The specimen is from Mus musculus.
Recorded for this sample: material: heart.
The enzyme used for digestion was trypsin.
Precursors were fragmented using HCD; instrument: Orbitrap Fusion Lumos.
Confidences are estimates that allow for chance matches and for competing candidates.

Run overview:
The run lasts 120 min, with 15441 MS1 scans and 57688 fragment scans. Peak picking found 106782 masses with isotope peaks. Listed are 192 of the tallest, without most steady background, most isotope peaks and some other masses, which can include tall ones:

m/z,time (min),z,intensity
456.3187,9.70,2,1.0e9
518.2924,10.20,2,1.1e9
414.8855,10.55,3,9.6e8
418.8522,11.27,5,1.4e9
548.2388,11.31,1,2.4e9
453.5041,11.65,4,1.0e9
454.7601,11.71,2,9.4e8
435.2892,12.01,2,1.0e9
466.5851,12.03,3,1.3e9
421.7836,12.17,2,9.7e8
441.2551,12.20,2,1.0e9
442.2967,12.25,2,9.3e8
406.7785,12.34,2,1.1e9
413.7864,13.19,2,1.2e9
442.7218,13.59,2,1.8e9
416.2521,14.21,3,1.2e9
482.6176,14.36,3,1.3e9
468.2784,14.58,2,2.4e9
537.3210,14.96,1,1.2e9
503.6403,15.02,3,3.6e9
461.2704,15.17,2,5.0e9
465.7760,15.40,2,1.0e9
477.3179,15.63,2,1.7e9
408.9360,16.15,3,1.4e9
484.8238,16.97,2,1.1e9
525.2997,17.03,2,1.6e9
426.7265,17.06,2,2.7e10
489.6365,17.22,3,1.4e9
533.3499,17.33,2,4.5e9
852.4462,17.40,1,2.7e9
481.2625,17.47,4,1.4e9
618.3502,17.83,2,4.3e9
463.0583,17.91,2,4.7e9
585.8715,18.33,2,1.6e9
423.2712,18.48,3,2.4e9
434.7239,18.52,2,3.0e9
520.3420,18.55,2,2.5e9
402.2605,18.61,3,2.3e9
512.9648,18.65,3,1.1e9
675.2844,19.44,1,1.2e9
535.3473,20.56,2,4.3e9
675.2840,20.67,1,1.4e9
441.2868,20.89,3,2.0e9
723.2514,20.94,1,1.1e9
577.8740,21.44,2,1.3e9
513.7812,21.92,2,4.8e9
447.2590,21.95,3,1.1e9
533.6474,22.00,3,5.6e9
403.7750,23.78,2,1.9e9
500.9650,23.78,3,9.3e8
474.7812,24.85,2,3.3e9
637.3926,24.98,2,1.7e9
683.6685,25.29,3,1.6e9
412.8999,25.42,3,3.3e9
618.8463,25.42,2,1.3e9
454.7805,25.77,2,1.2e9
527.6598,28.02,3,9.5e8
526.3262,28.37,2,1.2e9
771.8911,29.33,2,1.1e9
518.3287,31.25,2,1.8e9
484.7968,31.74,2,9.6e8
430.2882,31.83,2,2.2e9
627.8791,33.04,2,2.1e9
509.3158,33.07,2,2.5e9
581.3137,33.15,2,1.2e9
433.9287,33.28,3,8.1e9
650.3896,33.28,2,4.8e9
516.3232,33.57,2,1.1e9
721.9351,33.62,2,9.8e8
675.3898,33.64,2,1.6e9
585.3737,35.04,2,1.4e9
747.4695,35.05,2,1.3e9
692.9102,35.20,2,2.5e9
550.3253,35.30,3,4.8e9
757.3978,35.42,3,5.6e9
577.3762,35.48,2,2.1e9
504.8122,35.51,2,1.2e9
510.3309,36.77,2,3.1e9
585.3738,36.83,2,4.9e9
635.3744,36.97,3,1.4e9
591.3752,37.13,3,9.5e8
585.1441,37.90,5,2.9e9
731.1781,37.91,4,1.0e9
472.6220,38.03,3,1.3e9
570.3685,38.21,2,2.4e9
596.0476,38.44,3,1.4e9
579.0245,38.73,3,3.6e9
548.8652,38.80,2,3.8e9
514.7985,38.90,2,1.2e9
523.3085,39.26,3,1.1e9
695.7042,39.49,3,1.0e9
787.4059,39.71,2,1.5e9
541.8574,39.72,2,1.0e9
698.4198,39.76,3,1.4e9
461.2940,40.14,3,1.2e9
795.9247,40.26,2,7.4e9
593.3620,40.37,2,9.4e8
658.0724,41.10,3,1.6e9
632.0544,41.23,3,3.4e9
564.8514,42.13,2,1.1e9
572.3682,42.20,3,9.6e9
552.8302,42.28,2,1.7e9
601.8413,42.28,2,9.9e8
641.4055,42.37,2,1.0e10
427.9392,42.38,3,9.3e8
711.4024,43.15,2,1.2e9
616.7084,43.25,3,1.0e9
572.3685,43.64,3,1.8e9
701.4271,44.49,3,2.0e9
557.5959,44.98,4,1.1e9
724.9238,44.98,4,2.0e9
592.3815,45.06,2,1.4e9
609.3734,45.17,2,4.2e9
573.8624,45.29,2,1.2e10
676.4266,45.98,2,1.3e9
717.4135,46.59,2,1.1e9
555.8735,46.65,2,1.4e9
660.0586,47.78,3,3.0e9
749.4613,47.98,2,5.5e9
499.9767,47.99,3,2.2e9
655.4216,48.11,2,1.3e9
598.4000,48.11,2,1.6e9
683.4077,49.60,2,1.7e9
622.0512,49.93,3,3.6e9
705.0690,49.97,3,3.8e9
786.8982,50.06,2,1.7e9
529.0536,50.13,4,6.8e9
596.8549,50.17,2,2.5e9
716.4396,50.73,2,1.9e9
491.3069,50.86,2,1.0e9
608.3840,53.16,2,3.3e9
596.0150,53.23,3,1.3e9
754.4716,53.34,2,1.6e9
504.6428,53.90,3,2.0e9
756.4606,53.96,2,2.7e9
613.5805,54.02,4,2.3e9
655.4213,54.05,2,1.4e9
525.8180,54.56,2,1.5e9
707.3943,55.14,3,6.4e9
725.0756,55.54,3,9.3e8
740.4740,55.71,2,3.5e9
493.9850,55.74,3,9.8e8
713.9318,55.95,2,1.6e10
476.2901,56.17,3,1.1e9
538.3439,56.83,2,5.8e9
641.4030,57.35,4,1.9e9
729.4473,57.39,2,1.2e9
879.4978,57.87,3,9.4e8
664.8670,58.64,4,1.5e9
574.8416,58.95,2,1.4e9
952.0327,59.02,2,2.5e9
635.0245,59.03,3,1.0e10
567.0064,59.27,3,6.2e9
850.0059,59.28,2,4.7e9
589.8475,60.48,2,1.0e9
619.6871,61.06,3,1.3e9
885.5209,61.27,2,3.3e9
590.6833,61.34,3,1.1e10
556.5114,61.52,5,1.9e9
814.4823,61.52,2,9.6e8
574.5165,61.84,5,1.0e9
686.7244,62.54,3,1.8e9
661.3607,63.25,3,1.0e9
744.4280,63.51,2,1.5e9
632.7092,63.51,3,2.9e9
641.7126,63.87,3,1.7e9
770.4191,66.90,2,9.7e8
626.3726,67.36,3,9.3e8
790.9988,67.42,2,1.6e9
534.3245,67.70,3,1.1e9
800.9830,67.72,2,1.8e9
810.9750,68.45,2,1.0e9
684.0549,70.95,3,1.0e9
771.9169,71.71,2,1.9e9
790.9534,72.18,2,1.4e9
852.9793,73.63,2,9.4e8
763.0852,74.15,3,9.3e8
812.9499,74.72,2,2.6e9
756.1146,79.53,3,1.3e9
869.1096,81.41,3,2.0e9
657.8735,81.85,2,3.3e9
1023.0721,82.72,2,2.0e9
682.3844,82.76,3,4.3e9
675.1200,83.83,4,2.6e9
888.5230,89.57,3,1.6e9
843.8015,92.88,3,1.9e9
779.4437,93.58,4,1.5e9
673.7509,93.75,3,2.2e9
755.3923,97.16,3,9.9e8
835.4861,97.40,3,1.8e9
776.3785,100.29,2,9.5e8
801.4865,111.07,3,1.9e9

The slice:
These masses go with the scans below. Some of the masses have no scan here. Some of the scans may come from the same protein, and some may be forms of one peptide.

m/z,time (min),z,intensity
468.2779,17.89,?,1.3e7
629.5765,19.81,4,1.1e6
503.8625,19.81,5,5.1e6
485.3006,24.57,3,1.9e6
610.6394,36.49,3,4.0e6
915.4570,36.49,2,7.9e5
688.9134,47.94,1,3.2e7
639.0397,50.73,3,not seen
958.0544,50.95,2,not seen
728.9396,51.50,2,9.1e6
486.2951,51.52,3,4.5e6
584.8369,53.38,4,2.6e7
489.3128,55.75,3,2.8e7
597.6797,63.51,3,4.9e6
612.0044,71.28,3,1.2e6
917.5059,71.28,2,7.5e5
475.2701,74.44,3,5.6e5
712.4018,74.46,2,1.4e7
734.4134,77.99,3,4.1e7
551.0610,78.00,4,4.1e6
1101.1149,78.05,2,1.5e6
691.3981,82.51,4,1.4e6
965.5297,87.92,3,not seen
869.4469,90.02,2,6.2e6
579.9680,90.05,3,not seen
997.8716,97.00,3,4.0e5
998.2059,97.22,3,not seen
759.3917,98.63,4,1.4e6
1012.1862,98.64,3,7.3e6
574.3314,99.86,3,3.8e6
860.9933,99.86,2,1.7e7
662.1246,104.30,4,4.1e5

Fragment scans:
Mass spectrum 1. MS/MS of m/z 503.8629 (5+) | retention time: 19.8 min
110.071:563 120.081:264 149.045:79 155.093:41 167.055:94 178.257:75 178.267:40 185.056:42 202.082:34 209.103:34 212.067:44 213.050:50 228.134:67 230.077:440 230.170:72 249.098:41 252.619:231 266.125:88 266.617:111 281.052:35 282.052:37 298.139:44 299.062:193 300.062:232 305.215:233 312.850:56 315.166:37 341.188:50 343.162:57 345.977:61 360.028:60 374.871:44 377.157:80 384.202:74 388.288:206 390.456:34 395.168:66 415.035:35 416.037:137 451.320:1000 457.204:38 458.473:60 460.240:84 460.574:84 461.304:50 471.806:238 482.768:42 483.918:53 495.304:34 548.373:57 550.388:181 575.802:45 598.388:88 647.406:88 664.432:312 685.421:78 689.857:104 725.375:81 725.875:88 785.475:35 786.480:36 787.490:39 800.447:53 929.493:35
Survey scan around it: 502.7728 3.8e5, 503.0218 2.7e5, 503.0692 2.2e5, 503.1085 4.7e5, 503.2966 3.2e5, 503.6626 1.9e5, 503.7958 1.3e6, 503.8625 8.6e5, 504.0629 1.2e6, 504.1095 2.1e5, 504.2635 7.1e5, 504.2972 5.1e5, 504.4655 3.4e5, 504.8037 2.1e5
Annotation: {"y1+": 451.32, "y2+": 598.39, "y3+": 685.42, "y4+": 800.45, "y5+": 929.49, "b2+": 266.13, "b3+": 395.17, "b4++": 266.62, "b5++": 482.77, "b6+++": 341.19, "b7++": 575.80, "b7+++": 384.20, "b9++": 689.86, "b9+++": 460.24, "b10++": 725.38, "b10+++": 483.92, "b2-NH3+": 249.10, "b3-H2O+": 377.16, "int(AH)": 209.10, "Imm-H": 110.07, "Imm-F": 120.08, "intact tag": 305.22, "b9+++ M+1": 460.57, "b10++ M+1": 725.88}
Sequences that fit:
* HQEHK(tmtpro)GEIDAHEDSFK(tmtpro) (99%)

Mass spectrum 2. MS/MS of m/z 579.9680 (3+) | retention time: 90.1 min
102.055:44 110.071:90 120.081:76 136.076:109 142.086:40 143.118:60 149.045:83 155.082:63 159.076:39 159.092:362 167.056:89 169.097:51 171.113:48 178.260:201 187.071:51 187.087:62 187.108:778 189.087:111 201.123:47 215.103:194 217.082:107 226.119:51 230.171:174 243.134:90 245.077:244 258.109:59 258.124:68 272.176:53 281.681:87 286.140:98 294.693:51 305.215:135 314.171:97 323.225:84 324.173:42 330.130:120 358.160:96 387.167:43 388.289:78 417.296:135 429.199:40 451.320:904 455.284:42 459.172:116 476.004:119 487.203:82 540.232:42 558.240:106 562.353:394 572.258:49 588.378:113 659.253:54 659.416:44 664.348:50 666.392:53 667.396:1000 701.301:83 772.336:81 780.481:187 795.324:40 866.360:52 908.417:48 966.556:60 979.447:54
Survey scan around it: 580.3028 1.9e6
Annotation: {"y1+": 451.32, "y3+": 667.40, "y4+": 780.48, "y5+": 966.56, "b2+": 215.10, "b3+": 330.13, "b4+": 459.17, "b5+": 572.26, "b6+": 701.30, "b7+": 772.34, "y2-H2O+": 562.35, "y2-H2O++": 281.68, "a2+": 187.11, "int(SE-CO)": 189.09, "int(IS)": 201.12, "int(SE)": 217.08, "int(EI)": 243.13, "int(DE)": 245.08, "int(AW)": 258.12, "int(IEA)": 314.17, "int(DEI)": 358.16, "int(EAW)": 387.17, "int(DEIE)": 487.20, "Imm-E": 102.06, "Imm-W": 159.09, "intact tag": 305.22}
Sequences that fit:
* DVDEIEAWISEK(tmtpro) (99%)

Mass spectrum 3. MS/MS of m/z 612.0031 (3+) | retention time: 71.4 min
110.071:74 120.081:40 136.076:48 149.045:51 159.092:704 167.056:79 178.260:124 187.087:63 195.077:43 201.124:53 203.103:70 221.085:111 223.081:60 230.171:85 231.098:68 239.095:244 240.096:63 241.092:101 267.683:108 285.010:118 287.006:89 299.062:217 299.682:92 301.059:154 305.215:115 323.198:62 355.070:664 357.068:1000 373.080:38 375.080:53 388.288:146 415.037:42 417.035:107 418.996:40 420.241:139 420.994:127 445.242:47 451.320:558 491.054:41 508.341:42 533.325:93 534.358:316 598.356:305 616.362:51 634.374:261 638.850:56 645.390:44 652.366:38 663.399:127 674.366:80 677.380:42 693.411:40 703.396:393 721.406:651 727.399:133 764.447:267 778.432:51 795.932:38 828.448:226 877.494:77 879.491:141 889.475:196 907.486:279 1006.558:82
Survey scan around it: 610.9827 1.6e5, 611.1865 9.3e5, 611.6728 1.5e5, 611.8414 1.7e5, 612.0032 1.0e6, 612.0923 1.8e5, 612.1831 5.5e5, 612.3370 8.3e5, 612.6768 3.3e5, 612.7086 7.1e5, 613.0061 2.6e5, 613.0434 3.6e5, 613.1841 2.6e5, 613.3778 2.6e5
Annotation: {"y1+": 451.32, "y2+": 598.36, "y2++": 299.68, "y3+": 727.40, "y4+": 828.45, "b1+": 420.24, "b2+": 533.33, "b3+": 634.37, "b4+": 721.41, "b5+": 907.49, "b6+": 1006.56, "y2-CH4SO+": 534.36, "y2-CH4SO++": 267.68, "y3-CH4SO+": 663.40, "y4-CH4SO+": 764.45, "b3-H2O+": 616.36, "b4-H2O+": 703.40, "b5-H2O+": 889.48, "a4+": 693.41, "a5+": 879.49, "int(VT)": 201.12, "int(TE-CO)": 203.10, "int(TE)": 231.10, "Imm-W": 159.09, "intact tag": 305.22}
Sequences that fit:
* (tmtpro)-DLTSWVTEM(ox)K(tmtpro) (99%)

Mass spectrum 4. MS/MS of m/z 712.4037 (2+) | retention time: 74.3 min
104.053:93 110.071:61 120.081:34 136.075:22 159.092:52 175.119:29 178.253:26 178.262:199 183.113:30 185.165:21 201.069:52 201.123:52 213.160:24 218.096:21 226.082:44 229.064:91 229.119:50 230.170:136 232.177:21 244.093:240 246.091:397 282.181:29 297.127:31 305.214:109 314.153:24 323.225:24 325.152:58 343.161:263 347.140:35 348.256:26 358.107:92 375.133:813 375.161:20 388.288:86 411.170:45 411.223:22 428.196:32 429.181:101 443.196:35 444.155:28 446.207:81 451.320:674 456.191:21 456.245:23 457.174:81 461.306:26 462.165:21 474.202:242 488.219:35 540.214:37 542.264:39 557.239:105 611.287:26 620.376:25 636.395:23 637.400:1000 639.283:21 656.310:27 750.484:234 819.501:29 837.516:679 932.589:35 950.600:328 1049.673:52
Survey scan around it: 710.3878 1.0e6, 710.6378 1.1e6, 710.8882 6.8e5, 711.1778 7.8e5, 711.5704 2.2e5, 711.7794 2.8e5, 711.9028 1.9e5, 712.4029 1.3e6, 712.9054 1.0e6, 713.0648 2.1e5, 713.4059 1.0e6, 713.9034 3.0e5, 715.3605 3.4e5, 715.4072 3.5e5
Annotation: {"y1+": 451.32, "y2+": 637.40, "y3+": 750.48, "y4+": 837.52, "y5+": 950.60, "y6+": 1049.67, "b2+": 246.09, "b3+": 375.13, "b4+": 474.20, "y2-NH3+": 620.38, "y4-H2O+": 819.50, "y5-H2O+": 932.59, "b2-NH3+": 229.06, "b3-NH3+": 358.11, "b4-H2O+": 456.19, "b4-NH3+": 457.17, "b6-H2O+": 656.31, "a2+": 218.10, "a3+": 347.14, "a4+": 446.21, "int(IS-H2O)": 183.11, "int(VI-CO)": 185.17, "int(IS)": 201.12, "int(VI)": 213.16, "int(NE-H2O)": 226.08, "int(EV)": 229.12, "int(NE)": 244.09, "int(NEV-H2O)": 325.15, "int(NEV)": 343.16, "int(NEVI)": 456.25, "Imm-M": 104.05, "Imm-W": 159.09, "intact tag": 305.21}
Sequences that fit:
* MNEVISLWK(tmtpro) (99%)

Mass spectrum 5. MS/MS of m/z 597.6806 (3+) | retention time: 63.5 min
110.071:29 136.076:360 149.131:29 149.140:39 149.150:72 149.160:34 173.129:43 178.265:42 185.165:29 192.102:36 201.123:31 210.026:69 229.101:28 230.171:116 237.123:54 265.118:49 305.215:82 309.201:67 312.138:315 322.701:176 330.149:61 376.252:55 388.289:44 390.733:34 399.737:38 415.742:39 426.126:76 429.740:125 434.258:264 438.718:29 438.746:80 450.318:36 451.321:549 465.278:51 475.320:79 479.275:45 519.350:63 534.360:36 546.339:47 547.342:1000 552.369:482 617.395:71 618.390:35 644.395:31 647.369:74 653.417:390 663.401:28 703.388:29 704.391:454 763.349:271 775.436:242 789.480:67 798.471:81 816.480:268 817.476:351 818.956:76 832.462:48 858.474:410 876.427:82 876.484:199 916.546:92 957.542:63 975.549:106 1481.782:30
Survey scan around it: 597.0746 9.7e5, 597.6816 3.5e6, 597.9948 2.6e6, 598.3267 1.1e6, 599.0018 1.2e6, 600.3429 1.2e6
Annotation: {"y1+": 451.32, "y2+": 552.37, "y3+": 653.42, "y4+": 816.48, "b1+": 434.26, "b2+": 547.34, "b3+": 644.40, "b4+": 775.44, "b5+": 876.48, "b6+": 975.55, "y2-H2O+": 534.36, "y4-H2O+": 798.47, "y4-H2O++": 399.74, "b5-H2O+": 858.47, "b6-H2O+": 957.54, "a2+": 519.35, "int(TV-CO)": 173.13, "int(TV)": 201.12, "int(PM)": 229.10, "int(YT-CO)": 237.12, "int(YT)": 265.12, "int(PMT-H2O)": 312.14, "int(PMT)": 330.15, "Imm-Y": 136.08, "intact tag": 305.22}
Sequences that fit:
* (tmtpro)-EIPMTVYTTK(tmtpro) (99%)

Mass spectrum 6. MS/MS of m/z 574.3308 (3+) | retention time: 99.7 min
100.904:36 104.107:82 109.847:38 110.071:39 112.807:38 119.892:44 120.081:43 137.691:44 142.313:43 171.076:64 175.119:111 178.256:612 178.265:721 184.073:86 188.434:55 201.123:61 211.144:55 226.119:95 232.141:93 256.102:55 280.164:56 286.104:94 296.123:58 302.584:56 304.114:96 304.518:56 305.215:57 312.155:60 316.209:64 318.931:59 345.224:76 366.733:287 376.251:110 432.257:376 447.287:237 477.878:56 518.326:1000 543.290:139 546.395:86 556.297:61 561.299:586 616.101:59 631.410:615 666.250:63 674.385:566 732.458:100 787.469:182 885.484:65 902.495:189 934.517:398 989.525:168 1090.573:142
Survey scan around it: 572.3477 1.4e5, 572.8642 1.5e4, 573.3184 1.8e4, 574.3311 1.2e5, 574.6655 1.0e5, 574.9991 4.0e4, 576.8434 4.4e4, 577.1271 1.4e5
Annotation: {"y1+": 175.12, "y2+": 232.14, "y3+": 345.22, "y4+": 432.26, "y5+": 561.30, "y6+": 674.39, "y7+": 787.47, "y8+": 902.50, "y9+": 989.53, "y10+": 1090.57, "b1+": 376.25, "b2+": 447.29, "b3+": 518.33, "b4+": 631.41, "b5+": 732.46, "b7+": 934.52, "y5-H2O+": 543.29, "int(SL)": 201.12, "int(TSD-H2O)": 286.10, "int(TSD)": 304.11, "intact tag": 305.22}
Sequences that fit:
* (tmtpro)-AAAITSDLLESLGR (99%)

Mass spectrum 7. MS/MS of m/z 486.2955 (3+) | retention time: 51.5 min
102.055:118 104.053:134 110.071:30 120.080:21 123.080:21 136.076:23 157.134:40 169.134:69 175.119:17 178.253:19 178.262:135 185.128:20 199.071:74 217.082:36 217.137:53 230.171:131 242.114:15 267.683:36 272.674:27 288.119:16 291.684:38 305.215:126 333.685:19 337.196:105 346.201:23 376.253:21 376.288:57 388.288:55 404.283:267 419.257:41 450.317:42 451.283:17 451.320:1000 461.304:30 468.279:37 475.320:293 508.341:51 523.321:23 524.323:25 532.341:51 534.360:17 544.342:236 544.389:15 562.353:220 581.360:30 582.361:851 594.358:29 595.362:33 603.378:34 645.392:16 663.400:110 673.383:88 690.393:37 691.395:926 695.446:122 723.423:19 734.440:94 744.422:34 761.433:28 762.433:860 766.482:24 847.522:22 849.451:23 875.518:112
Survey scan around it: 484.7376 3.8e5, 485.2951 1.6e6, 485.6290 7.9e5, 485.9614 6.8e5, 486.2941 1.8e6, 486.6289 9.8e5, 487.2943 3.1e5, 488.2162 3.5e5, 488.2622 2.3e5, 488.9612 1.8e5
Annotation: {"y1+": 451.32, "y2+": 582.36, "y2++": 291.68, "y3+": 695.45, "y4+": 766.48, "b1+": 404.28, "b2+": 475.32, "b3+": 562.35, "b4+": 691.40, "b5+": 762.43, "b6+": 875.52, "b3-H2O+": 544.34, "b4-H2O+": 673.38, "b5-H2O+": 744.42, "a1+": 376.29, "a3+": 534.36, "a4+": 663.40, "a5+": 734.44, "a6+": 847.52, "int(AL-CO)": 157.13, "int(AL)": 185.13, "int(SE-H2O)": 199.07, "int(SE)": 217.08, "int(ASE)": 288.12, "Imm-E": 102.06, "Imm-M": 104.05, "intact tag": 305.22}
Sequences that fit:
* (tmtpro)-VASEALMK(tmtpro) (99%)

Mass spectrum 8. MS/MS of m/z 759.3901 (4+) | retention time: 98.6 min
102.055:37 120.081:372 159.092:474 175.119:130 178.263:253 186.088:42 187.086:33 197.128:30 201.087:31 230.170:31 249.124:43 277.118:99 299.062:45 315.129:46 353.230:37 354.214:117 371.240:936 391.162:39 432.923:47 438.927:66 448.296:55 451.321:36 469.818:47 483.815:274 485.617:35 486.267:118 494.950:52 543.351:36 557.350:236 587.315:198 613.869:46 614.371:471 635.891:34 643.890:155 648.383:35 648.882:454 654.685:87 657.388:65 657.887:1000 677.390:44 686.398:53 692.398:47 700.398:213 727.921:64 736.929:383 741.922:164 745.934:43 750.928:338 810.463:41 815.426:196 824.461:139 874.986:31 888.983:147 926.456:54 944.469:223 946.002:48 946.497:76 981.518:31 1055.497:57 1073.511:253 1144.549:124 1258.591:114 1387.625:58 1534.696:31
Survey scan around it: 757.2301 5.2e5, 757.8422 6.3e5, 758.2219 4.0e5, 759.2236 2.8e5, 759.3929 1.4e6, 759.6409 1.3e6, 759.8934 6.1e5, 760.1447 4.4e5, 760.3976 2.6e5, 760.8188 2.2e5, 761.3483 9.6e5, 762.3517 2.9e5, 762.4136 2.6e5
Annotation: {"y1+": 175.12, "y3+": 371.24, "y4+": 486.27, "y5+": 587.32, "y6+": 700.40, "y7+": 815.43, "y8+": 944.47, "y9+": 1073.51, "y10+": 1144.55, "y11+": 1258.59, "y12+": 1387.63, "y13+": 1534.70, "b3++": 448.30, "b4++": 483.82, "b5++": 557.35, "b6++": 614.37, "b7++": 657.89, "b8++": 750.93, "b9++": 824.46, "b10++": 888.98, "b11++": 946.00, "b12++": 981.52, "y3-H2O+": 353.23, "y3-NH3+": 354.21, "y8-H2O+": 926.46, "y9-H2O+": 1055.50, "b7-H2O++": 648.88, "b8-H2O++": 741.92, "int(NA)": 186.09, "int(PV)": 197.13, "int(AE)": 201.09, "int(FE-CO)": 249.12, "int(FE)": 277.12, "int(ENA)": 315.13, "int(FEN)": 391.16, "Imm-E": 102.06, "Imm-F": 120.08, "Imm-W": 159.09, "b11++ M+1": 946.50}
Sequences that fit:
* (tmtpro)-K(tmtpro)ASAFNSWFENAEEDLTDPVR (99%)

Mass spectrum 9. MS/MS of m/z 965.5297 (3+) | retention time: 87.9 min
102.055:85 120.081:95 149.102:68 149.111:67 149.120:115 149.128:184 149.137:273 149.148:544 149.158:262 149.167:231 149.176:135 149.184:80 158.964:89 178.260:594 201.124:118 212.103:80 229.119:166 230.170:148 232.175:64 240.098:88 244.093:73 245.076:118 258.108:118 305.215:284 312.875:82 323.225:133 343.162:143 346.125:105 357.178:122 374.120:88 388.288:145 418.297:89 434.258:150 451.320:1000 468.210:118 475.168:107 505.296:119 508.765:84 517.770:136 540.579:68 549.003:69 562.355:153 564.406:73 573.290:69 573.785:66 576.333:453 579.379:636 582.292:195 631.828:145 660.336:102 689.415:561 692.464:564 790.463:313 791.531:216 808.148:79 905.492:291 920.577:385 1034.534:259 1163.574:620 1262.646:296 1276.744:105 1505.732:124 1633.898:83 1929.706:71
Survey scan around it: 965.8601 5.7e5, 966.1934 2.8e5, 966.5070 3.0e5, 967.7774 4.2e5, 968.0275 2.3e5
Annotation: {"y1+": 451.32, "y2+": 579.38, "y3+": 692.46, "y4+": 791.53, "y5+": 920.58, "y8+": 1276.74, "b1+": 434.26, "b2+": 505.30, "b3+": 576.33, "b4+": 689.42, "b5+": 790.46, "b6+": 905.49, "b7+": 1034.53, "b8+": 1163.57, "b9+": 1262.65, "b12+": 1505.73, "y2-NH3+": 562.36, "int(EV-CO)": 201.12, "int(EV)": 229.12, "int(EQ-H2O)": 240.10, "int(GAD)": 244.09, "int(N(deam)E)": 245.08, "int(EQ)": 258.11, "int(VGAD)": 343.16, "int(TN(deam)E)": 346.13, "int(EQV)": 357.18, "int(N(deam)EE)": 374.12, "int(TN(deam)EE)": 475.17, "Imm-E": 102.06, "intact tag": 305.22}
Sequences that fit:
* (tmtpro)-EAALTN(deam)EEVGADLEQVEVLQK(tmtpro) (90%)

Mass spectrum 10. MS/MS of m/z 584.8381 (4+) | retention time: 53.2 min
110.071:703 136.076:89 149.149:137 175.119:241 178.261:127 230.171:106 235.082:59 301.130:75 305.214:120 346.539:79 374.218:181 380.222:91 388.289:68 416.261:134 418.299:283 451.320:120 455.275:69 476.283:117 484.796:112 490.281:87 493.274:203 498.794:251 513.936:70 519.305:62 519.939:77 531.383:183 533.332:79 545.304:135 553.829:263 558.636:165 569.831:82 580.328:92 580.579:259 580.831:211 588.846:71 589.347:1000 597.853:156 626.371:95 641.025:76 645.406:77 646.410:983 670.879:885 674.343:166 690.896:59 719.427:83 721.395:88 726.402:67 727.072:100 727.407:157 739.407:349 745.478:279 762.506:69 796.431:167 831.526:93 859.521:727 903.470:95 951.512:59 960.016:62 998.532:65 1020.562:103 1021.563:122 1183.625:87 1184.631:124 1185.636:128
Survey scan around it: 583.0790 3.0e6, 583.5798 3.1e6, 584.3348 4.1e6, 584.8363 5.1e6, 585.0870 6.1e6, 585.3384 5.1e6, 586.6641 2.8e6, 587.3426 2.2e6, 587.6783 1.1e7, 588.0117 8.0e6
Annotation: {"y1+": 175.12, "y4+": 416.26, "y5+": 545.30, "y6+": 674.34, "y7++": 553.83, "y8++": 589.35, "y9++": 670.88, "y10++": 739.41, "y10+++": 493.27, "y11++": 796.43, "y13++": 903.47, "y14++": 960.02, "b1+": 418.30, "b2+": 531.38, "b3+": 646.41, "b4+": 745.48, "b5+": 859.52, "b6++": 498.79, "b7++": 580.33, "b11+++": 641.03, "y8-NH3++": 580.83, "y14-NH3++": 951.51, "b6-NH3++": 490.28, "a5+": 831.53, "p-NH3++++": 580.58, "int(HY)": 301.13, "Imm-H": 110.07, "Imm-Y": 136.08, "intact tag": 305.21}
Sequences that fit:
* (tmtpro)-LIDVNHYAK(tmtpro)EEVAAR (99%)

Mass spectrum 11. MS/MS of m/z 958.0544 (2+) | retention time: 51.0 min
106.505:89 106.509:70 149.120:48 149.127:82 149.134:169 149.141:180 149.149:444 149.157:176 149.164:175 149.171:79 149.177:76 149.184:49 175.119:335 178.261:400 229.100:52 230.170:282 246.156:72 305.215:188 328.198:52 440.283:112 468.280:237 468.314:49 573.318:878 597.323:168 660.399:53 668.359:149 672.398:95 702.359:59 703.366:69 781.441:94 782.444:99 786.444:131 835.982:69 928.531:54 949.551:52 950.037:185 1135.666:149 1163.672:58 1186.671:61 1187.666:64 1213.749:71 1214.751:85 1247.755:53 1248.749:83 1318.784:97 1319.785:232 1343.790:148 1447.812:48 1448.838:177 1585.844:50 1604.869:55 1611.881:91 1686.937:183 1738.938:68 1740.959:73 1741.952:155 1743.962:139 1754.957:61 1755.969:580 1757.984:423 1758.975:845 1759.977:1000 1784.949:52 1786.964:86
Annotation: {"y1+": 175.12, "y2+": 246.16, "y5+": 573.32, "y6+": 702.36, "y8+": 1247.76, "y9+": 1318.78, "y10+": 1447.81, "b1+": 468.28, "b2+": 597.32, "b3+": 668.36, "b4+": 781.44, "b5+": 1213.75, "b10+": 1740.96, "y3-NH3+": 328.20, "a1+": 440.28, "p-NH3++": 949.55, "intact tag": 305.22, "b5+ M+1": 1214.75}
Sequences that fit:
* (tmtpro)-YEALK(tmtpro)EPMVAR (99%)

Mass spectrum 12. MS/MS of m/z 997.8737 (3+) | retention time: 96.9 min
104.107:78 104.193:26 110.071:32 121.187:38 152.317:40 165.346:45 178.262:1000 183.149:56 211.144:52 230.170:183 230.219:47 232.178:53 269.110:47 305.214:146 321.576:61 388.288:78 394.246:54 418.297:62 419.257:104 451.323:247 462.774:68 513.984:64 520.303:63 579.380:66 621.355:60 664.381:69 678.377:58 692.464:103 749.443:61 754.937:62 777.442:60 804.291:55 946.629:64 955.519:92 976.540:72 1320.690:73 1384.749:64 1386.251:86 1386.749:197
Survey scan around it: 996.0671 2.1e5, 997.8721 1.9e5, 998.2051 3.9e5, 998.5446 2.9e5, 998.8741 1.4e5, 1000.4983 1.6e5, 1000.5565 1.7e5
Annotation: {"y1+": 451.32, "b1+": 419.26, "b2+": 520.30, "b3+": 621.36, "b4+": 678.38, "b5+": 777.44, "b10+": 1320.69, "a5+": 749.44, "p-CH4SO+++": 976.54, "intact tag": 305.21}
Sequences that fit:
* (tmtpro)-NTTGVTEEALK(tmtpro)EFSM(ox)MFK(tmtpro) (45%)
* (tmtpro)-NTTGVTEEALK(tmtpro)EFSMM(ox)FK(tmtpro) (40%)

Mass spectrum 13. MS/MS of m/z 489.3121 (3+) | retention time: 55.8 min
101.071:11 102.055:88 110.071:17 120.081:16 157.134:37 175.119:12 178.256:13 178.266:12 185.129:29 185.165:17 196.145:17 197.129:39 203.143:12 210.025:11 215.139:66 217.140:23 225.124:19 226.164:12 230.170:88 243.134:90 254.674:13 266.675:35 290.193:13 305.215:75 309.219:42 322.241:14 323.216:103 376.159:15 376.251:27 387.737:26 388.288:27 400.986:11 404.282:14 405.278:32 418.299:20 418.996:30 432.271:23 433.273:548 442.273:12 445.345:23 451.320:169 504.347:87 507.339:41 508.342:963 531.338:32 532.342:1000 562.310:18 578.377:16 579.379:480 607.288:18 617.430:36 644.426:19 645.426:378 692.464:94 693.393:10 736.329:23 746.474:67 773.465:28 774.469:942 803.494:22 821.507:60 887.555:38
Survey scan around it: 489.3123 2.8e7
Annotation: {"y1+": 451.32, "y1++": 226.16, "y2+": 508.34, "y2++": 254.67, "y3+": 579.38, "y3++": 290.19, "y4+": 692.46, "y5+": 821.51, "b1+": 433.27, "b2+": 532.34, "b3+": 645.43, "b4+": 774.47, "b5+": 887.56, "y5-H2O+": 803.49, "a1+": 405.28, "a2+": 504.35, "a3+": 617.43, "a4+": 746.47, "int(LA-CO)": 157.13, "int(LA)": 185.13, "int(IE-CO)": 215.14, "int(IE-H2O)": 225.12, "int(IE)": 243.13, "Imm-Q": 101.07, "Imm-E": 102.06, "intact tag": 305.22}
Sequences that fit:
* (tmtpro)-QVIELAGK(tmtpro) (99%)

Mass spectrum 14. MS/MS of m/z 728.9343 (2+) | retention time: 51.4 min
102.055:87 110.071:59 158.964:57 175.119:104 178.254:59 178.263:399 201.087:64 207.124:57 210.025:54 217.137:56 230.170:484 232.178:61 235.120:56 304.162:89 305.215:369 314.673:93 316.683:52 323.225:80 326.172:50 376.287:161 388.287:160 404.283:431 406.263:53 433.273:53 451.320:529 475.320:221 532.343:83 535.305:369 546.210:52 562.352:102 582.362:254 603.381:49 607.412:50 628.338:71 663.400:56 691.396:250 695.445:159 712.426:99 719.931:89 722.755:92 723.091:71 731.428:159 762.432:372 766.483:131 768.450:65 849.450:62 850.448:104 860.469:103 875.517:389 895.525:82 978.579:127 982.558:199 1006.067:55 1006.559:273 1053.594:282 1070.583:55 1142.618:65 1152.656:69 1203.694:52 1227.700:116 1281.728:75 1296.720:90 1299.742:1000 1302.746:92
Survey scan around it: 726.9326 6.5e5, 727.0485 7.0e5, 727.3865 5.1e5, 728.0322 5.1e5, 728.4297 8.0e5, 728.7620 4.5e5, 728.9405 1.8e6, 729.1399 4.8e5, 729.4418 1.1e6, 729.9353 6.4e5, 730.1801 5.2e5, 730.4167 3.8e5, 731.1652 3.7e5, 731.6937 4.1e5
Same neutral mass as scan 7, in a different charge state and at about the same time. Recurring here: that scan's b3+, b4+, b5+, b6+, y1+, y2+, y3+ and y4+.
Annotation: {"y1+": 451.32, "y2+": 582.36, "y3+": 695.45, "y4+": 766.48, "y5+": 895.53, "y6+": 982.56, "y7+": 1053.59, "b1+": 404.28, "b2+": 475.32, "b3+": 562.35, "b4+": 691.40, "b5+": 762.43, "b6+": 875.52, "b7+": 1006.56, "a1+": 376.29, "a4+": 663.40, "p-H2O++": 719.93, "int(EA)": 201.09, "Imm-E": 102.06, "intact tag": 305.22}
Sequences that fit:
* (tmtpro)-VASEALMK(tmtpro) (90%)

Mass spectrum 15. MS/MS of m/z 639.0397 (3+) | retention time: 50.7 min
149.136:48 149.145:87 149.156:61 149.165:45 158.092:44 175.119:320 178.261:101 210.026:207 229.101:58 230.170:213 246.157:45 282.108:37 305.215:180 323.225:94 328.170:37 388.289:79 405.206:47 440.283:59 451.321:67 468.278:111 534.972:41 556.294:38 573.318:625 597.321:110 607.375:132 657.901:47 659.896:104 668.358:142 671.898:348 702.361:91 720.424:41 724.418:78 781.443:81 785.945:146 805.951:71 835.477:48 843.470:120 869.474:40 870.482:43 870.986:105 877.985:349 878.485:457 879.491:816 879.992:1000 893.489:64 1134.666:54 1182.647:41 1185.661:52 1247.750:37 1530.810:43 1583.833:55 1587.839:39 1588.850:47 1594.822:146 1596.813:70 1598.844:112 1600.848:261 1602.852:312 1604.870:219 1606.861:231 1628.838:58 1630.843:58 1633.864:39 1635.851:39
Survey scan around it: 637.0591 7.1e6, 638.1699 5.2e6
The same neutral mass as scan 11, in a different charge state and at about the same time. The peaks in common include that scan's b2+, b3+, b4+, y1+, y2+, y5+, y6+ and y8+.
Annotation: {"y1+": 175.12, "y2+": 246.16, "y5+": 573.32, "y6+": 702.36, "y7+": 1134.67, "y8+": 1247.75, "y9++": 659.90, "y10++": 724.42, "b1+": 468.28, "b2+": 597.32, "b3+": 668.36, "b4+": 781.44, "b5++": 607.38, "b6++": 671.90, "b7++": 720.42, "b8++": 785.95, "b9++": 835.48, "y1-NH3+": 158.09, "y5-NH3+": 556.29, "a1+": 440.28, "int(PMV)": 328.17, "intact tag": 305.22}
Sequences that fit:
* (tmtpro)-YEALK(tmtpro)EPMVAR (99%)

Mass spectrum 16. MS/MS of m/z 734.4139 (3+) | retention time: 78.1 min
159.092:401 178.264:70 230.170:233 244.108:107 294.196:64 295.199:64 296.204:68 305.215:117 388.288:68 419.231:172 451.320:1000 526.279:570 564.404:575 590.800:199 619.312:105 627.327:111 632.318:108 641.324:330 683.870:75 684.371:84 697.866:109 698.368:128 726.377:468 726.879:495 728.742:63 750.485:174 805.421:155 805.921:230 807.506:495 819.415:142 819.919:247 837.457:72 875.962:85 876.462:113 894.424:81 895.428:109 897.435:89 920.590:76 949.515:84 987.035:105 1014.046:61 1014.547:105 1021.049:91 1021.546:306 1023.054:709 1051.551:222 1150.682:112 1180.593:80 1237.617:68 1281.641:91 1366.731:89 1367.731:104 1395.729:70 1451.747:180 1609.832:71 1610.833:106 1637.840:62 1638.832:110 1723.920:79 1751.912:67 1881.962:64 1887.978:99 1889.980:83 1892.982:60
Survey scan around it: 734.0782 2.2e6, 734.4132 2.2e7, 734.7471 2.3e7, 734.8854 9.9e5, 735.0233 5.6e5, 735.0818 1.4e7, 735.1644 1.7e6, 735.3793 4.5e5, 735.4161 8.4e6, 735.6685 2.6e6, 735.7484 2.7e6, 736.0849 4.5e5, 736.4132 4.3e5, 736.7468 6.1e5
Annotation: {"y1+": 451.32, "y2+": 564.40, "y3+": 750.49, "y4+": 807.51, "y5+": 920.59, "y7+": 1150.68, "b4+": 837.46, "b4++": 419.23, "b6+": 1051.55, "b6++": 526.28, "b7+": 1180.59, "b7++": 590.80, "b8+": 1281.64, "b8++": 641.32, "b9++": 697.87, "b10+": 1451.75, "b10++": 726.38, "b11+": 1637.84, "b11++": 819.42, "b12++": 875.96, "b8-H2O++": 632.32, "a11+": 1609.83, "p-NH3+++": 728.74, "int(GW)": 244.11, "Imm-W": 159.09, "intact tag": 305.22, "b9++ M+1": 698.37, "b10++ M+1": 726.88, "b11++ M+1": 819.92, "b12++ M+1": 876.46, "a11+ M+1": 1610.83, "b11+ M+1": 1638.83}
Sequences that fit:
* (tmtpro)-FNRDVDETIGWIK(tmtpro) (99%)

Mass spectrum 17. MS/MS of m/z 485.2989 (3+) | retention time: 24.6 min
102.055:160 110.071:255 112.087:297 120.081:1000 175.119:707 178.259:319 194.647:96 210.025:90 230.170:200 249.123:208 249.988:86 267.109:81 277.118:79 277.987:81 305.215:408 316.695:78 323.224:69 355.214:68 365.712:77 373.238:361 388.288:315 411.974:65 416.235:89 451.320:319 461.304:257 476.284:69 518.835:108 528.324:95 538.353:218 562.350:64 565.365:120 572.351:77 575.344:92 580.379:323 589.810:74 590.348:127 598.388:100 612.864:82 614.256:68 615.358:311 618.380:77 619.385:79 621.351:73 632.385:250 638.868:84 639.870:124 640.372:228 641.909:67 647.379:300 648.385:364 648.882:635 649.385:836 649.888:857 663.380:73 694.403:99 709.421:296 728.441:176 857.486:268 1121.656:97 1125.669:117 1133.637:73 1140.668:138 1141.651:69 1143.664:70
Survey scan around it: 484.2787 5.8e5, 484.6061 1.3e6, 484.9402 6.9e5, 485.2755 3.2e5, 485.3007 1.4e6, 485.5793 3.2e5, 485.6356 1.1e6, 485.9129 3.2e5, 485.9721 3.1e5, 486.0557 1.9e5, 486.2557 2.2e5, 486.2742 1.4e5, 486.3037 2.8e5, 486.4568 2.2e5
Annotation: {"y1+": 175.12, "y5+": 632.39, "y5++": 316.70, "y6++": 373.24, "b2+": 580.38, "b3+": 709.42, "b3++": 355.21, "y4-NH3+": 528.32, "y5-NH3+": 615.36, "y6-NH3+": 728.44, "y7-NH3+": 857.49, "Imm-E": 102.06, "Imm-R-NH3": 112.09, "Imm-F": 120.08, "intact tag": 305.22}
Sequences that fit:
* FK(tmtpro)ELSTLRR (98%)

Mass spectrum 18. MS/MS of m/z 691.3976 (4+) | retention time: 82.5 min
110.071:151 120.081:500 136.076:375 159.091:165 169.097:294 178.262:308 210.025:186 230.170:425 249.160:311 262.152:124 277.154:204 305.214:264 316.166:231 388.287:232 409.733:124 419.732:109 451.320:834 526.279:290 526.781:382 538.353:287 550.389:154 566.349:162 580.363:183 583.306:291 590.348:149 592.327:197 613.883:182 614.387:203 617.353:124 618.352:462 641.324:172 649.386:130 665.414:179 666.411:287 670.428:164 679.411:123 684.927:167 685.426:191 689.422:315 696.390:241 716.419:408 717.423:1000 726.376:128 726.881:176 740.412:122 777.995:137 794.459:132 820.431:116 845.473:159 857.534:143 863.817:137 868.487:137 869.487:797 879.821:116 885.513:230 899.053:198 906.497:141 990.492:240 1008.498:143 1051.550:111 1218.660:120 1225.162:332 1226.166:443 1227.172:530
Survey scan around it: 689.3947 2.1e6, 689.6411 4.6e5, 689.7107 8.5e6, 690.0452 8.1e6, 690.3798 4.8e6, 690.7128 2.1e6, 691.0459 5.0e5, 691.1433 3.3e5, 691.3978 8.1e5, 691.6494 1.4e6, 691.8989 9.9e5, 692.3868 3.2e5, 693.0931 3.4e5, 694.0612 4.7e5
Against scan 16, the neutral mass is about 561.34 Da heavier. Recurring here: scan 16's b6+, b6++, b8++, b10++ and y1+.
Annotation: {"y1+": 451.32, "y2+": 580.36, "y6++": 684.93, "b6+": 1051.55, "b6++": 526.28, "b8++": 641.32, "b10++": 726.38, "b4-NH3+": 820.43, "Imm-F": 120.08, "Imm-W": 159.09, "intact tag": 305.21, "b6++ M+1": 526.78, "y6++ M+1": 685.43, "b10++ M+1": 726.88}
Sequences that fit:
* (tmtpro)-FNRDVDETIGWIK(tmtpro)EK(tmtpro) (90%)

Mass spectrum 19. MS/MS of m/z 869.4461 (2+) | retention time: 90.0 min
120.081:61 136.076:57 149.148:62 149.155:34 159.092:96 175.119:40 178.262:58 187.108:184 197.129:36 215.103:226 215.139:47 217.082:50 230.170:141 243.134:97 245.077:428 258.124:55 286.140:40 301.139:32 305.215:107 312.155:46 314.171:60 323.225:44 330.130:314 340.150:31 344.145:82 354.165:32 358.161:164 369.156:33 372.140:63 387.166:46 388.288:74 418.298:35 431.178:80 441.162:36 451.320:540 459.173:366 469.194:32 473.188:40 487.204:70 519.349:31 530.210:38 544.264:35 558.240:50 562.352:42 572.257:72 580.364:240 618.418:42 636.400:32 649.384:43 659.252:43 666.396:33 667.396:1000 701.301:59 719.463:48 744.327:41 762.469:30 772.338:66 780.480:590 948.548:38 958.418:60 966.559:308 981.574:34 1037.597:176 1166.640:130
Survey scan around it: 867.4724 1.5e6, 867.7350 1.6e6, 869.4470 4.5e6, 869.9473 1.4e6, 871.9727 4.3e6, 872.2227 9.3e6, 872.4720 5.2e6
The same neutral mass as scan 2, in a different charge state and at about the same time. Shared peaks include that scan's b4+, b5+, b6+, b7+, y1+, y3+, y4+ and y5+.
Annotation: {"y1+": 451.32, "y2+": 580.36, "y3+": 667.40, "y4+": 780.48, "y5+": 966.56, "y6+": 1037.60, "y7+": 1166.64, "b2+": 215.10, "b3+": 330.13, "b4+": 459.17, "b5+": 572.26, "b6+": 701.30, "b7+": 772.34, "b8+": 958.42, "y2-H2O+": 562.35, "y3-H2O+": 649.38, "y4-H2O+": 762.47, "y5-H2O+": 948.55, "b4-H2O+": 441.16, "a2+": 187.11, "a4+": 431.18, "a5+": 544.26, "int(EI-CO)": 215.14, "int(SE)": 217.08, "int(EI)": 243.13, "int(DE)": 245.08, "int(AW)": 258.12, "int(IEA)": 314.17, "int(DEI-H2O)": 340.15, "int(VDE)": 344.15, "int(DEI)": 358.16, "int(EAW-H2O)": 369.16, "int(EAW)": 387.17, "int(DEIE)": 487.20, "Imm-W": 159.09, "intact tag": 305.22}
Sequences that fit:
* DVDEIEAWISEK(tmtpro) (99%)

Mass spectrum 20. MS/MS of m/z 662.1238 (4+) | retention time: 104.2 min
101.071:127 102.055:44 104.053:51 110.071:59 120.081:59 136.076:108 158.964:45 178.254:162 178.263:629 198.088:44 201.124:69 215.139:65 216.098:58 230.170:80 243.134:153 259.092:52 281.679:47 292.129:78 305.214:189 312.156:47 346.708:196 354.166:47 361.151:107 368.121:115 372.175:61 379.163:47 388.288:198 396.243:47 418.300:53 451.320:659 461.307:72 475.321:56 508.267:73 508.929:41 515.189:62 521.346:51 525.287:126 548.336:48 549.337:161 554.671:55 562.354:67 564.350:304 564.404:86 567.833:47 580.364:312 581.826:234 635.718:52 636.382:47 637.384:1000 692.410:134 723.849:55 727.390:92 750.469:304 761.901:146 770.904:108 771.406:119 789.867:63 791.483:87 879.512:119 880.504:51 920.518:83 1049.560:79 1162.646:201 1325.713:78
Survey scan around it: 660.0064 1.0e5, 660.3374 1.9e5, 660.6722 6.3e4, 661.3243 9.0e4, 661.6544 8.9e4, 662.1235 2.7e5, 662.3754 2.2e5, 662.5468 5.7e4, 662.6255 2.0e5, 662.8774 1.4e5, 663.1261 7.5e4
Annotation: {"y1+": 451.32, "y2+": 580.36, "y3+": 637.38, "y4+": 750.47, "y5+": 879.51, "b2+": 564.35, "b3+": 692.41, "b3++": 346.71, "b4+": 791.48, "b4++": 396.24, "b5+": 920.52, "b6+": 1049.56, "b6++": 525.29, "b7+": 1162.65, "b7++": 581.83, "b8+": 1325.71, "b9++": 727.39, "b10++": 770.90, "y2-H2O+": 562.35, "y2-H2O++": 281.68, "b10-H2O++": 761.90, "int(QS-H2O)": 198.09, "int(SL)": 201.12, "int(EL-CO)": 215.14, "int(QS)": 216.10, "int(EL)": 243.13, "int(EE)": 259.09, "int(YQ)": 292.13, "int(EEL-H2O)": 354.17, "int(YQS-H2O)": 361.15, "int(EEL)": 372.18, "int(YQS)": 379.16, "Imm-Q": 101.07, "Imm-E": 102.06, "Imm-M": 104.05, "Imm-Y": 136.08, "intact tag": 305.21, "b10++ M+1": 771.41}
Sequences that fit:
* MK(tmtpro)QVEELYQSLLELGEK(tmtpro) (99%)

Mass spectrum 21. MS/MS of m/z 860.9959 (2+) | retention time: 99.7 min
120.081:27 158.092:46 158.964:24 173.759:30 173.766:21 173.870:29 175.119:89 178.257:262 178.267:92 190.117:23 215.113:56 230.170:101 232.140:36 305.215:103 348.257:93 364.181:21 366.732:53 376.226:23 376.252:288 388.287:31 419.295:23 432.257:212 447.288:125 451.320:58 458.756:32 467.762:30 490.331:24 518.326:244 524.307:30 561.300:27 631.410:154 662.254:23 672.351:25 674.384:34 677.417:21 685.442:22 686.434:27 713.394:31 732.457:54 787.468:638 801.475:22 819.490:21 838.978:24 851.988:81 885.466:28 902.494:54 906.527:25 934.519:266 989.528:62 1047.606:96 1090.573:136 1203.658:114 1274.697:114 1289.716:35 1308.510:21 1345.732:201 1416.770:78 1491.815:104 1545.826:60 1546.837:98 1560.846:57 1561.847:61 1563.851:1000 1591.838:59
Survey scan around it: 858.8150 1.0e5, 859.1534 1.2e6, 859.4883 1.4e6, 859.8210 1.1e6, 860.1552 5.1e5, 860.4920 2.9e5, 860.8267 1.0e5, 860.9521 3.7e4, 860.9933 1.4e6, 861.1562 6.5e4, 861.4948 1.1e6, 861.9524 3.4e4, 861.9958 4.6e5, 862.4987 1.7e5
The same neutral mass as scan 6, in a different charge state and at about the same time. Shared peaks include scan 6's y2+, y4+, y5+, y6+, y7+, y8+, y9+ and y10+.
Annotation: {"y1+": 175.12, "y2+": 232.14, "y4+": 432.26, "y5+": 561.30, "y6+": 674.38, "y7+": 787.47, "y8+": 902.49, "y9+": 989.53, "y10+": 1090.57, "y11+": 1203.66, "y12+": 1274.70, "y13+": 1345.73, "b1+": 376.25, "b2+": 447.29, "b3+": 518.33, "b4+": 631.41, "b5+": 732.46, "b6+": 819.49, "b7+": 934.52, "b8+": 1047.61, "b10+": 1289.72, "y1-NH3+": 158.09, "y2-NH3+": 215.11, "y8-NH3+": 885.47, "b6-H2O+": 801.48, "a1+": 348.26, "a2+": 419.30, "a3+": 490.33, "a7+": 906.53, "p-H2O++": 851.99, "intact tag": 305.22}
Sequences that fit:
* (tmtpro)-AAAITSDLLESLGR (99%)

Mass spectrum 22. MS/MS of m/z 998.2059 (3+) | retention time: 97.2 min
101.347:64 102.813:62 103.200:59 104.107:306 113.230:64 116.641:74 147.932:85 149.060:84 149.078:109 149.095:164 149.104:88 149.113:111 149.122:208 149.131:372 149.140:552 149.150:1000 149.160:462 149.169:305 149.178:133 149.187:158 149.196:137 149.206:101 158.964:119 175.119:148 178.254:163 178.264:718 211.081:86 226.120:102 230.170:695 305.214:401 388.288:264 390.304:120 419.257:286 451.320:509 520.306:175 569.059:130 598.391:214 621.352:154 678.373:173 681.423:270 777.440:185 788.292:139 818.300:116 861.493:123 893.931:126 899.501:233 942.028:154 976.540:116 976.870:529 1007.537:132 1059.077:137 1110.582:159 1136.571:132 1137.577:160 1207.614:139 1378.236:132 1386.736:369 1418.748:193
Annotation: {"y1+": 451.32, "y2+": 598.39, "b1+": 419.26, "b2+": 520.31, "b3+": 621.35, "b4+": 678.37, "b5+": 777.44, "b7+": 1007.54, "b8+": 1136.57, "b9+": 1207.61, "y3-CH4SO+": 681.42, "y5-CH4SO+": 899.50, "p-CH4SO+++": 976.54, "intact tag": 305.21, "p-CH4SO+++ M+1": 976.87, "b8+ M+1": 1137.58}
Sequences that fit:
* (tmtpro)-NTTGVTEEALK(tmtpro)EFSMM(ox)FK(tmtpro) as its M+1 isotope (50%)
* (tmtpro)-NTTGVTEEALK(tmtpro)EFSM(ox)MFK(tmtpro) as its M+1 isotope (50%)

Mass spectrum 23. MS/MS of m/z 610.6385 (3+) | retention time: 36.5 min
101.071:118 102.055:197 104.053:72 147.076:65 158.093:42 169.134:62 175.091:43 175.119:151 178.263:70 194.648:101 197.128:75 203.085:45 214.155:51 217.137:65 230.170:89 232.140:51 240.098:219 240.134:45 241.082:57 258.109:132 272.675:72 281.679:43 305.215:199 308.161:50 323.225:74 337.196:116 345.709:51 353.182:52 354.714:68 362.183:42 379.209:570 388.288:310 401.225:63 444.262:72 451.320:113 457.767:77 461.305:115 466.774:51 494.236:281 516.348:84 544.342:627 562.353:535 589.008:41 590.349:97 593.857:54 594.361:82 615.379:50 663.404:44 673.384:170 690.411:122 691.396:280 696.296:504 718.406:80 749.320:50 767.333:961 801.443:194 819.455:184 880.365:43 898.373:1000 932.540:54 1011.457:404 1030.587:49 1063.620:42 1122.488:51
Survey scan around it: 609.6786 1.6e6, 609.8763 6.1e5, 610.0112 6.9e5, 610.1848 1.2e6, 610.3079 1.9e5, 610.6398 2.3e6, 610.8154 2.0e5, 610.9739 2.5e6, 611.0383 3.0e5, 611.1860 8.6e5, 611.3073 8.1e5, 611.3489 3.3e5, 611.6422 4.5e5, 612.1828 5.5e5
Annotation: {"y1+": 175.12, "y2+": 232.14, "y3+": 379.21, "y4+": 494.24, "y6+": 696.30, "y7+": 767.33, "y8+": 898.37, "y9+": 1011.46, "b2+": 562.35, "b2++": 281.68, "b3+": 691.40, "b4+": 819.46, "b5+": 932.54, "b5++": 466.77, "y1-NH3+": 158.09, "y3-NH3+": 362.18, "y7-H2O+": 749.32, "y8-H2O+": 880.37, "y10-NH3+": 1122.49, "b2-H2O+": 544.34, "b2-H2O++": 272.68, "b3-H2O+": 673.38, "b3-H2O++": 337.20, "b4-H2O+": 801.44, "b4-H2O++": 401.23, "b5-H2O++": 457.77, "a1+": 102.06, "a3+": 663.40, "int(MA-CO)": 175.09, "int(MA)": 203.09, "int(EQ-H2O)": 240.10, "int(EQ)": 258.11, "int(K(tmtpro)EQ)": 690.41, "Imm-Q": 101.07, "Imm-M": 104.05, "intact tag": 305.22}
Sequences that fit:
* EK(tmtpro)EQLMASDDFGR (99%)

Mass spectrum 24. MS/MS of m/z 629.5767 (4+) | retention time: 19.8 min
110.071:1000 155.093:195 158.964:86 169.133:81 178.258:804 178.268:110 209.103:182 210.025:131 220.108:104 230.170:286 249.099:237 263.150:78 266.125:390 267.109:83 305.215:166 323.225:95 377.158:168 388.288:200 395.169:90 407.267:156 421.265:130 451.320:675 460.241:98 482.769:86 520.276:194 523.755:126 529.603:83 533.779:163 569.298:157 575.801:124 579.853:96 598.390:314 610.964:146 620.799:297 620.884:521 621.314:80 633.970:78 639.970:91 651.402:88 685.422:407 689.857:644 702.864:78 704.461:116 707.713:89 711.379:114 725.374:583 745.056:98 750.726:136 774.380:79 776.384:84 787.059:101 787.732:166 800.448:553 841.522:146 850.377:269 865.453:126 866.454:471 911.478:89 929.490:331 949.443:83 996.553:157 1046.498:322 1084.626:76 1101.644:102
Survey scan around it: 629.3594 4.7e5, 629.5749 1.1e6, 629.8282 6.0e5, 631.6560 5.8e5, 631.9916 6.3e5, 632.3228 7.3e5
Same neutral mass as scan 1, at another charge and at about the same time. Recurring here: that scan's b9++, b9+++, b10++, y1+, y2+, y3+, y4+ and y5+.
Annotation: {"y1+": 451.32, "y2+": 598.39, "y3+": 685.42, "y4+": 800.45, "y5+": 929.49, "y6++": 533.78, "y7++": 569.30, "y11++": 776.38, "y13+++": 707.71, "y14+++": 750.73, "b2+": 266.13, "b3+": 395.17, "b5++": 482.77, "b7++": 575.80, "b9++": 689.86, "b9+++": 460.24, "b10++": 725.37, "b11+++": 529.60, "b13+++": 610.96, "b14+++": 639.97, "y5-H2O+": 911.48, "b2-NH3+": 249.10, "b3-H2O+": 377.16, "int(AH)": 209.10, "int(EH)": 267.11, "Imm-H": 110.07, "intact tag": 305.22}
Sequences that fit:
* HQEHK(tmtpro)GEIDAHEDSFK(tmtpro) (99%)

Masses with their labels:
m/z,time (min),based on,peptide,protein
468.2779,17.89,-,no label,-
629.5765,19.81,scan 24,HQEHK(tmtpro)GEIDAHEDSFK(tmtpro),Sptan1
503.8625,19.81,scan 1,HQEHK(tmtpro)GEIDAHEDSFK(tmtpro),Sptan1
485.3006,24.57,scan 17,FK(tmtpro)ELSTLRR,Sptan1
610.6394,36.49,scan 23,EK(tmtpro)EQLMASDDFGR,Sptan1
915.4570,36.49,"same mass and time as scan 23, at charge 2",EK(tmtpro)EQLMASDDFGR,Sptan1
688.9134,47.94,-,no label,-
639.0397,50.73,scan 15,(tmtpro)-YEALK(tmtpro)EPMVAR,Sptan1
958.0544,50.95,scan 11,(tmtpro)-YEALK(tmtpro)EPMVAR,Sptan1
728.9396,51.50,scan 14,(tmtpro)-VASEALMK(tmtpro),Postn
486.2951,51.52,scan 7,(tmtpro)-VASEALMK(tmtpro),Postn
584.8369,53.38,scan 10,(tmtpro)-LIDVNHYAK(tmtpro)EEVAAR,Sptan1
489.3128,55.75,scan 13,(tmtpro)-QVIELAGK(tmtpro),Postn
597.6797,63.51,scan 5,(tmtpro)-EIPMTVYTTK(tmtpro),Postn
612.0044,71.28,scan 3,(tmtpro)-DLTSWVTEM(ox)K(tmtpro),Sptan1
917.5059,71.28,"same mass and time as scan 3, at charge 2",(tmtpro)-DLTSWVTEM(ox)K(tmtpro),Sptan1
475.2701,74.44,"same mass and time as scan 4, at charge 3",MNEVISLWK(tmtpro),Sptan1
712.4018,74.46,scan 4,MNEVISLWK(tmtpro),Sptan1
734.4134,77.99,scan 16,(tmtpro)-FNRDVDETIGWIK(tmtpro),Sptan1
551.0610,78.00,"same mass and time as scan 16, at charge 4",(tmtpro)-FNRDVDETIGWIK(tmtpro),Sptan1
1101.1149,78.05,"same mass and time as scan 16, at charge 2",(tmtpro)-FNRDVDETIGWIK(tmtpro),Sptan1
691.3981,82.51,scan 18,(tmtpro)-FNRDVDETIGWIK(tmtpro)EK(tmtpro),Sptan1
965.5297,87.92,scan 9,(tmtpro)-EAALTN(deam)EEVGADLEQVEVLQK(tmtpro),Sptan1
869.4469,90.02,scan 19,DVDEIEAWISEK(tmtpro),Sptan1
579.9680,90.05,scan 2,DVDEIEAWISEK(tmtpro),Sptan1
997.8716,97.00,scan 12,(tmtpro)-NTTGVTEEALK(tmtpro)EFSM(ox)MFK(tmtpro) (site uncertain),Sptan1
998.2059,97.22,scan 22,(tmtpro)-NTTGVTEEALK(tmtpro)EFSMM(ox)FK(tmtpro) as its M+1 isotope (site uncertain),Sptan1
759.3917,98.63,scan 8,(tmtpro)-K(tmtpro)ASAFNSWFENAEEDLTDPVR,Sptan1
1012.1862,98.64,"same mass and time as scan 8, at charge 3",(tmtpro)-K(tmtpro)ASAFNSWFENAEEDLTDPVR,Sptan1
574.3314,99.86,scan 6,(tmtpro)-AAAITSDLLESLGR,Postn
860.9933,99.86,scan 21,(tmtpro)-AAAITSDLLESLGR,Postn
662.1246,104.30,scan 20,MK(tmtpro)QVEELYQSLLELGEK(tmtpro),Sptan1

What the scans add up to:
- Scans 1, 2, 3, 4, 8, 9, 10, 11, 12, 15, 16, 17, 18, 19, 20, 22, 23 and 24: 14 peptides of Spectrin alpha chain, non-erythrocytic 1 (Sptan1, P16546). These scans cover residues 29-37, 260-285, 372-381, 403-418, 638-661, 766-776, 1066-1082, 1111-1131, 1559-1570, 2099-2119 and 2316-2333 of its 2472 residues.
- Scans 5, 6, 7, 13, 14 and 21: 4 peptides of Periostin (Postn, Q62009). These scans cover residues 254-267, 297-304, 374-381 and 665-674 of its 838 residues.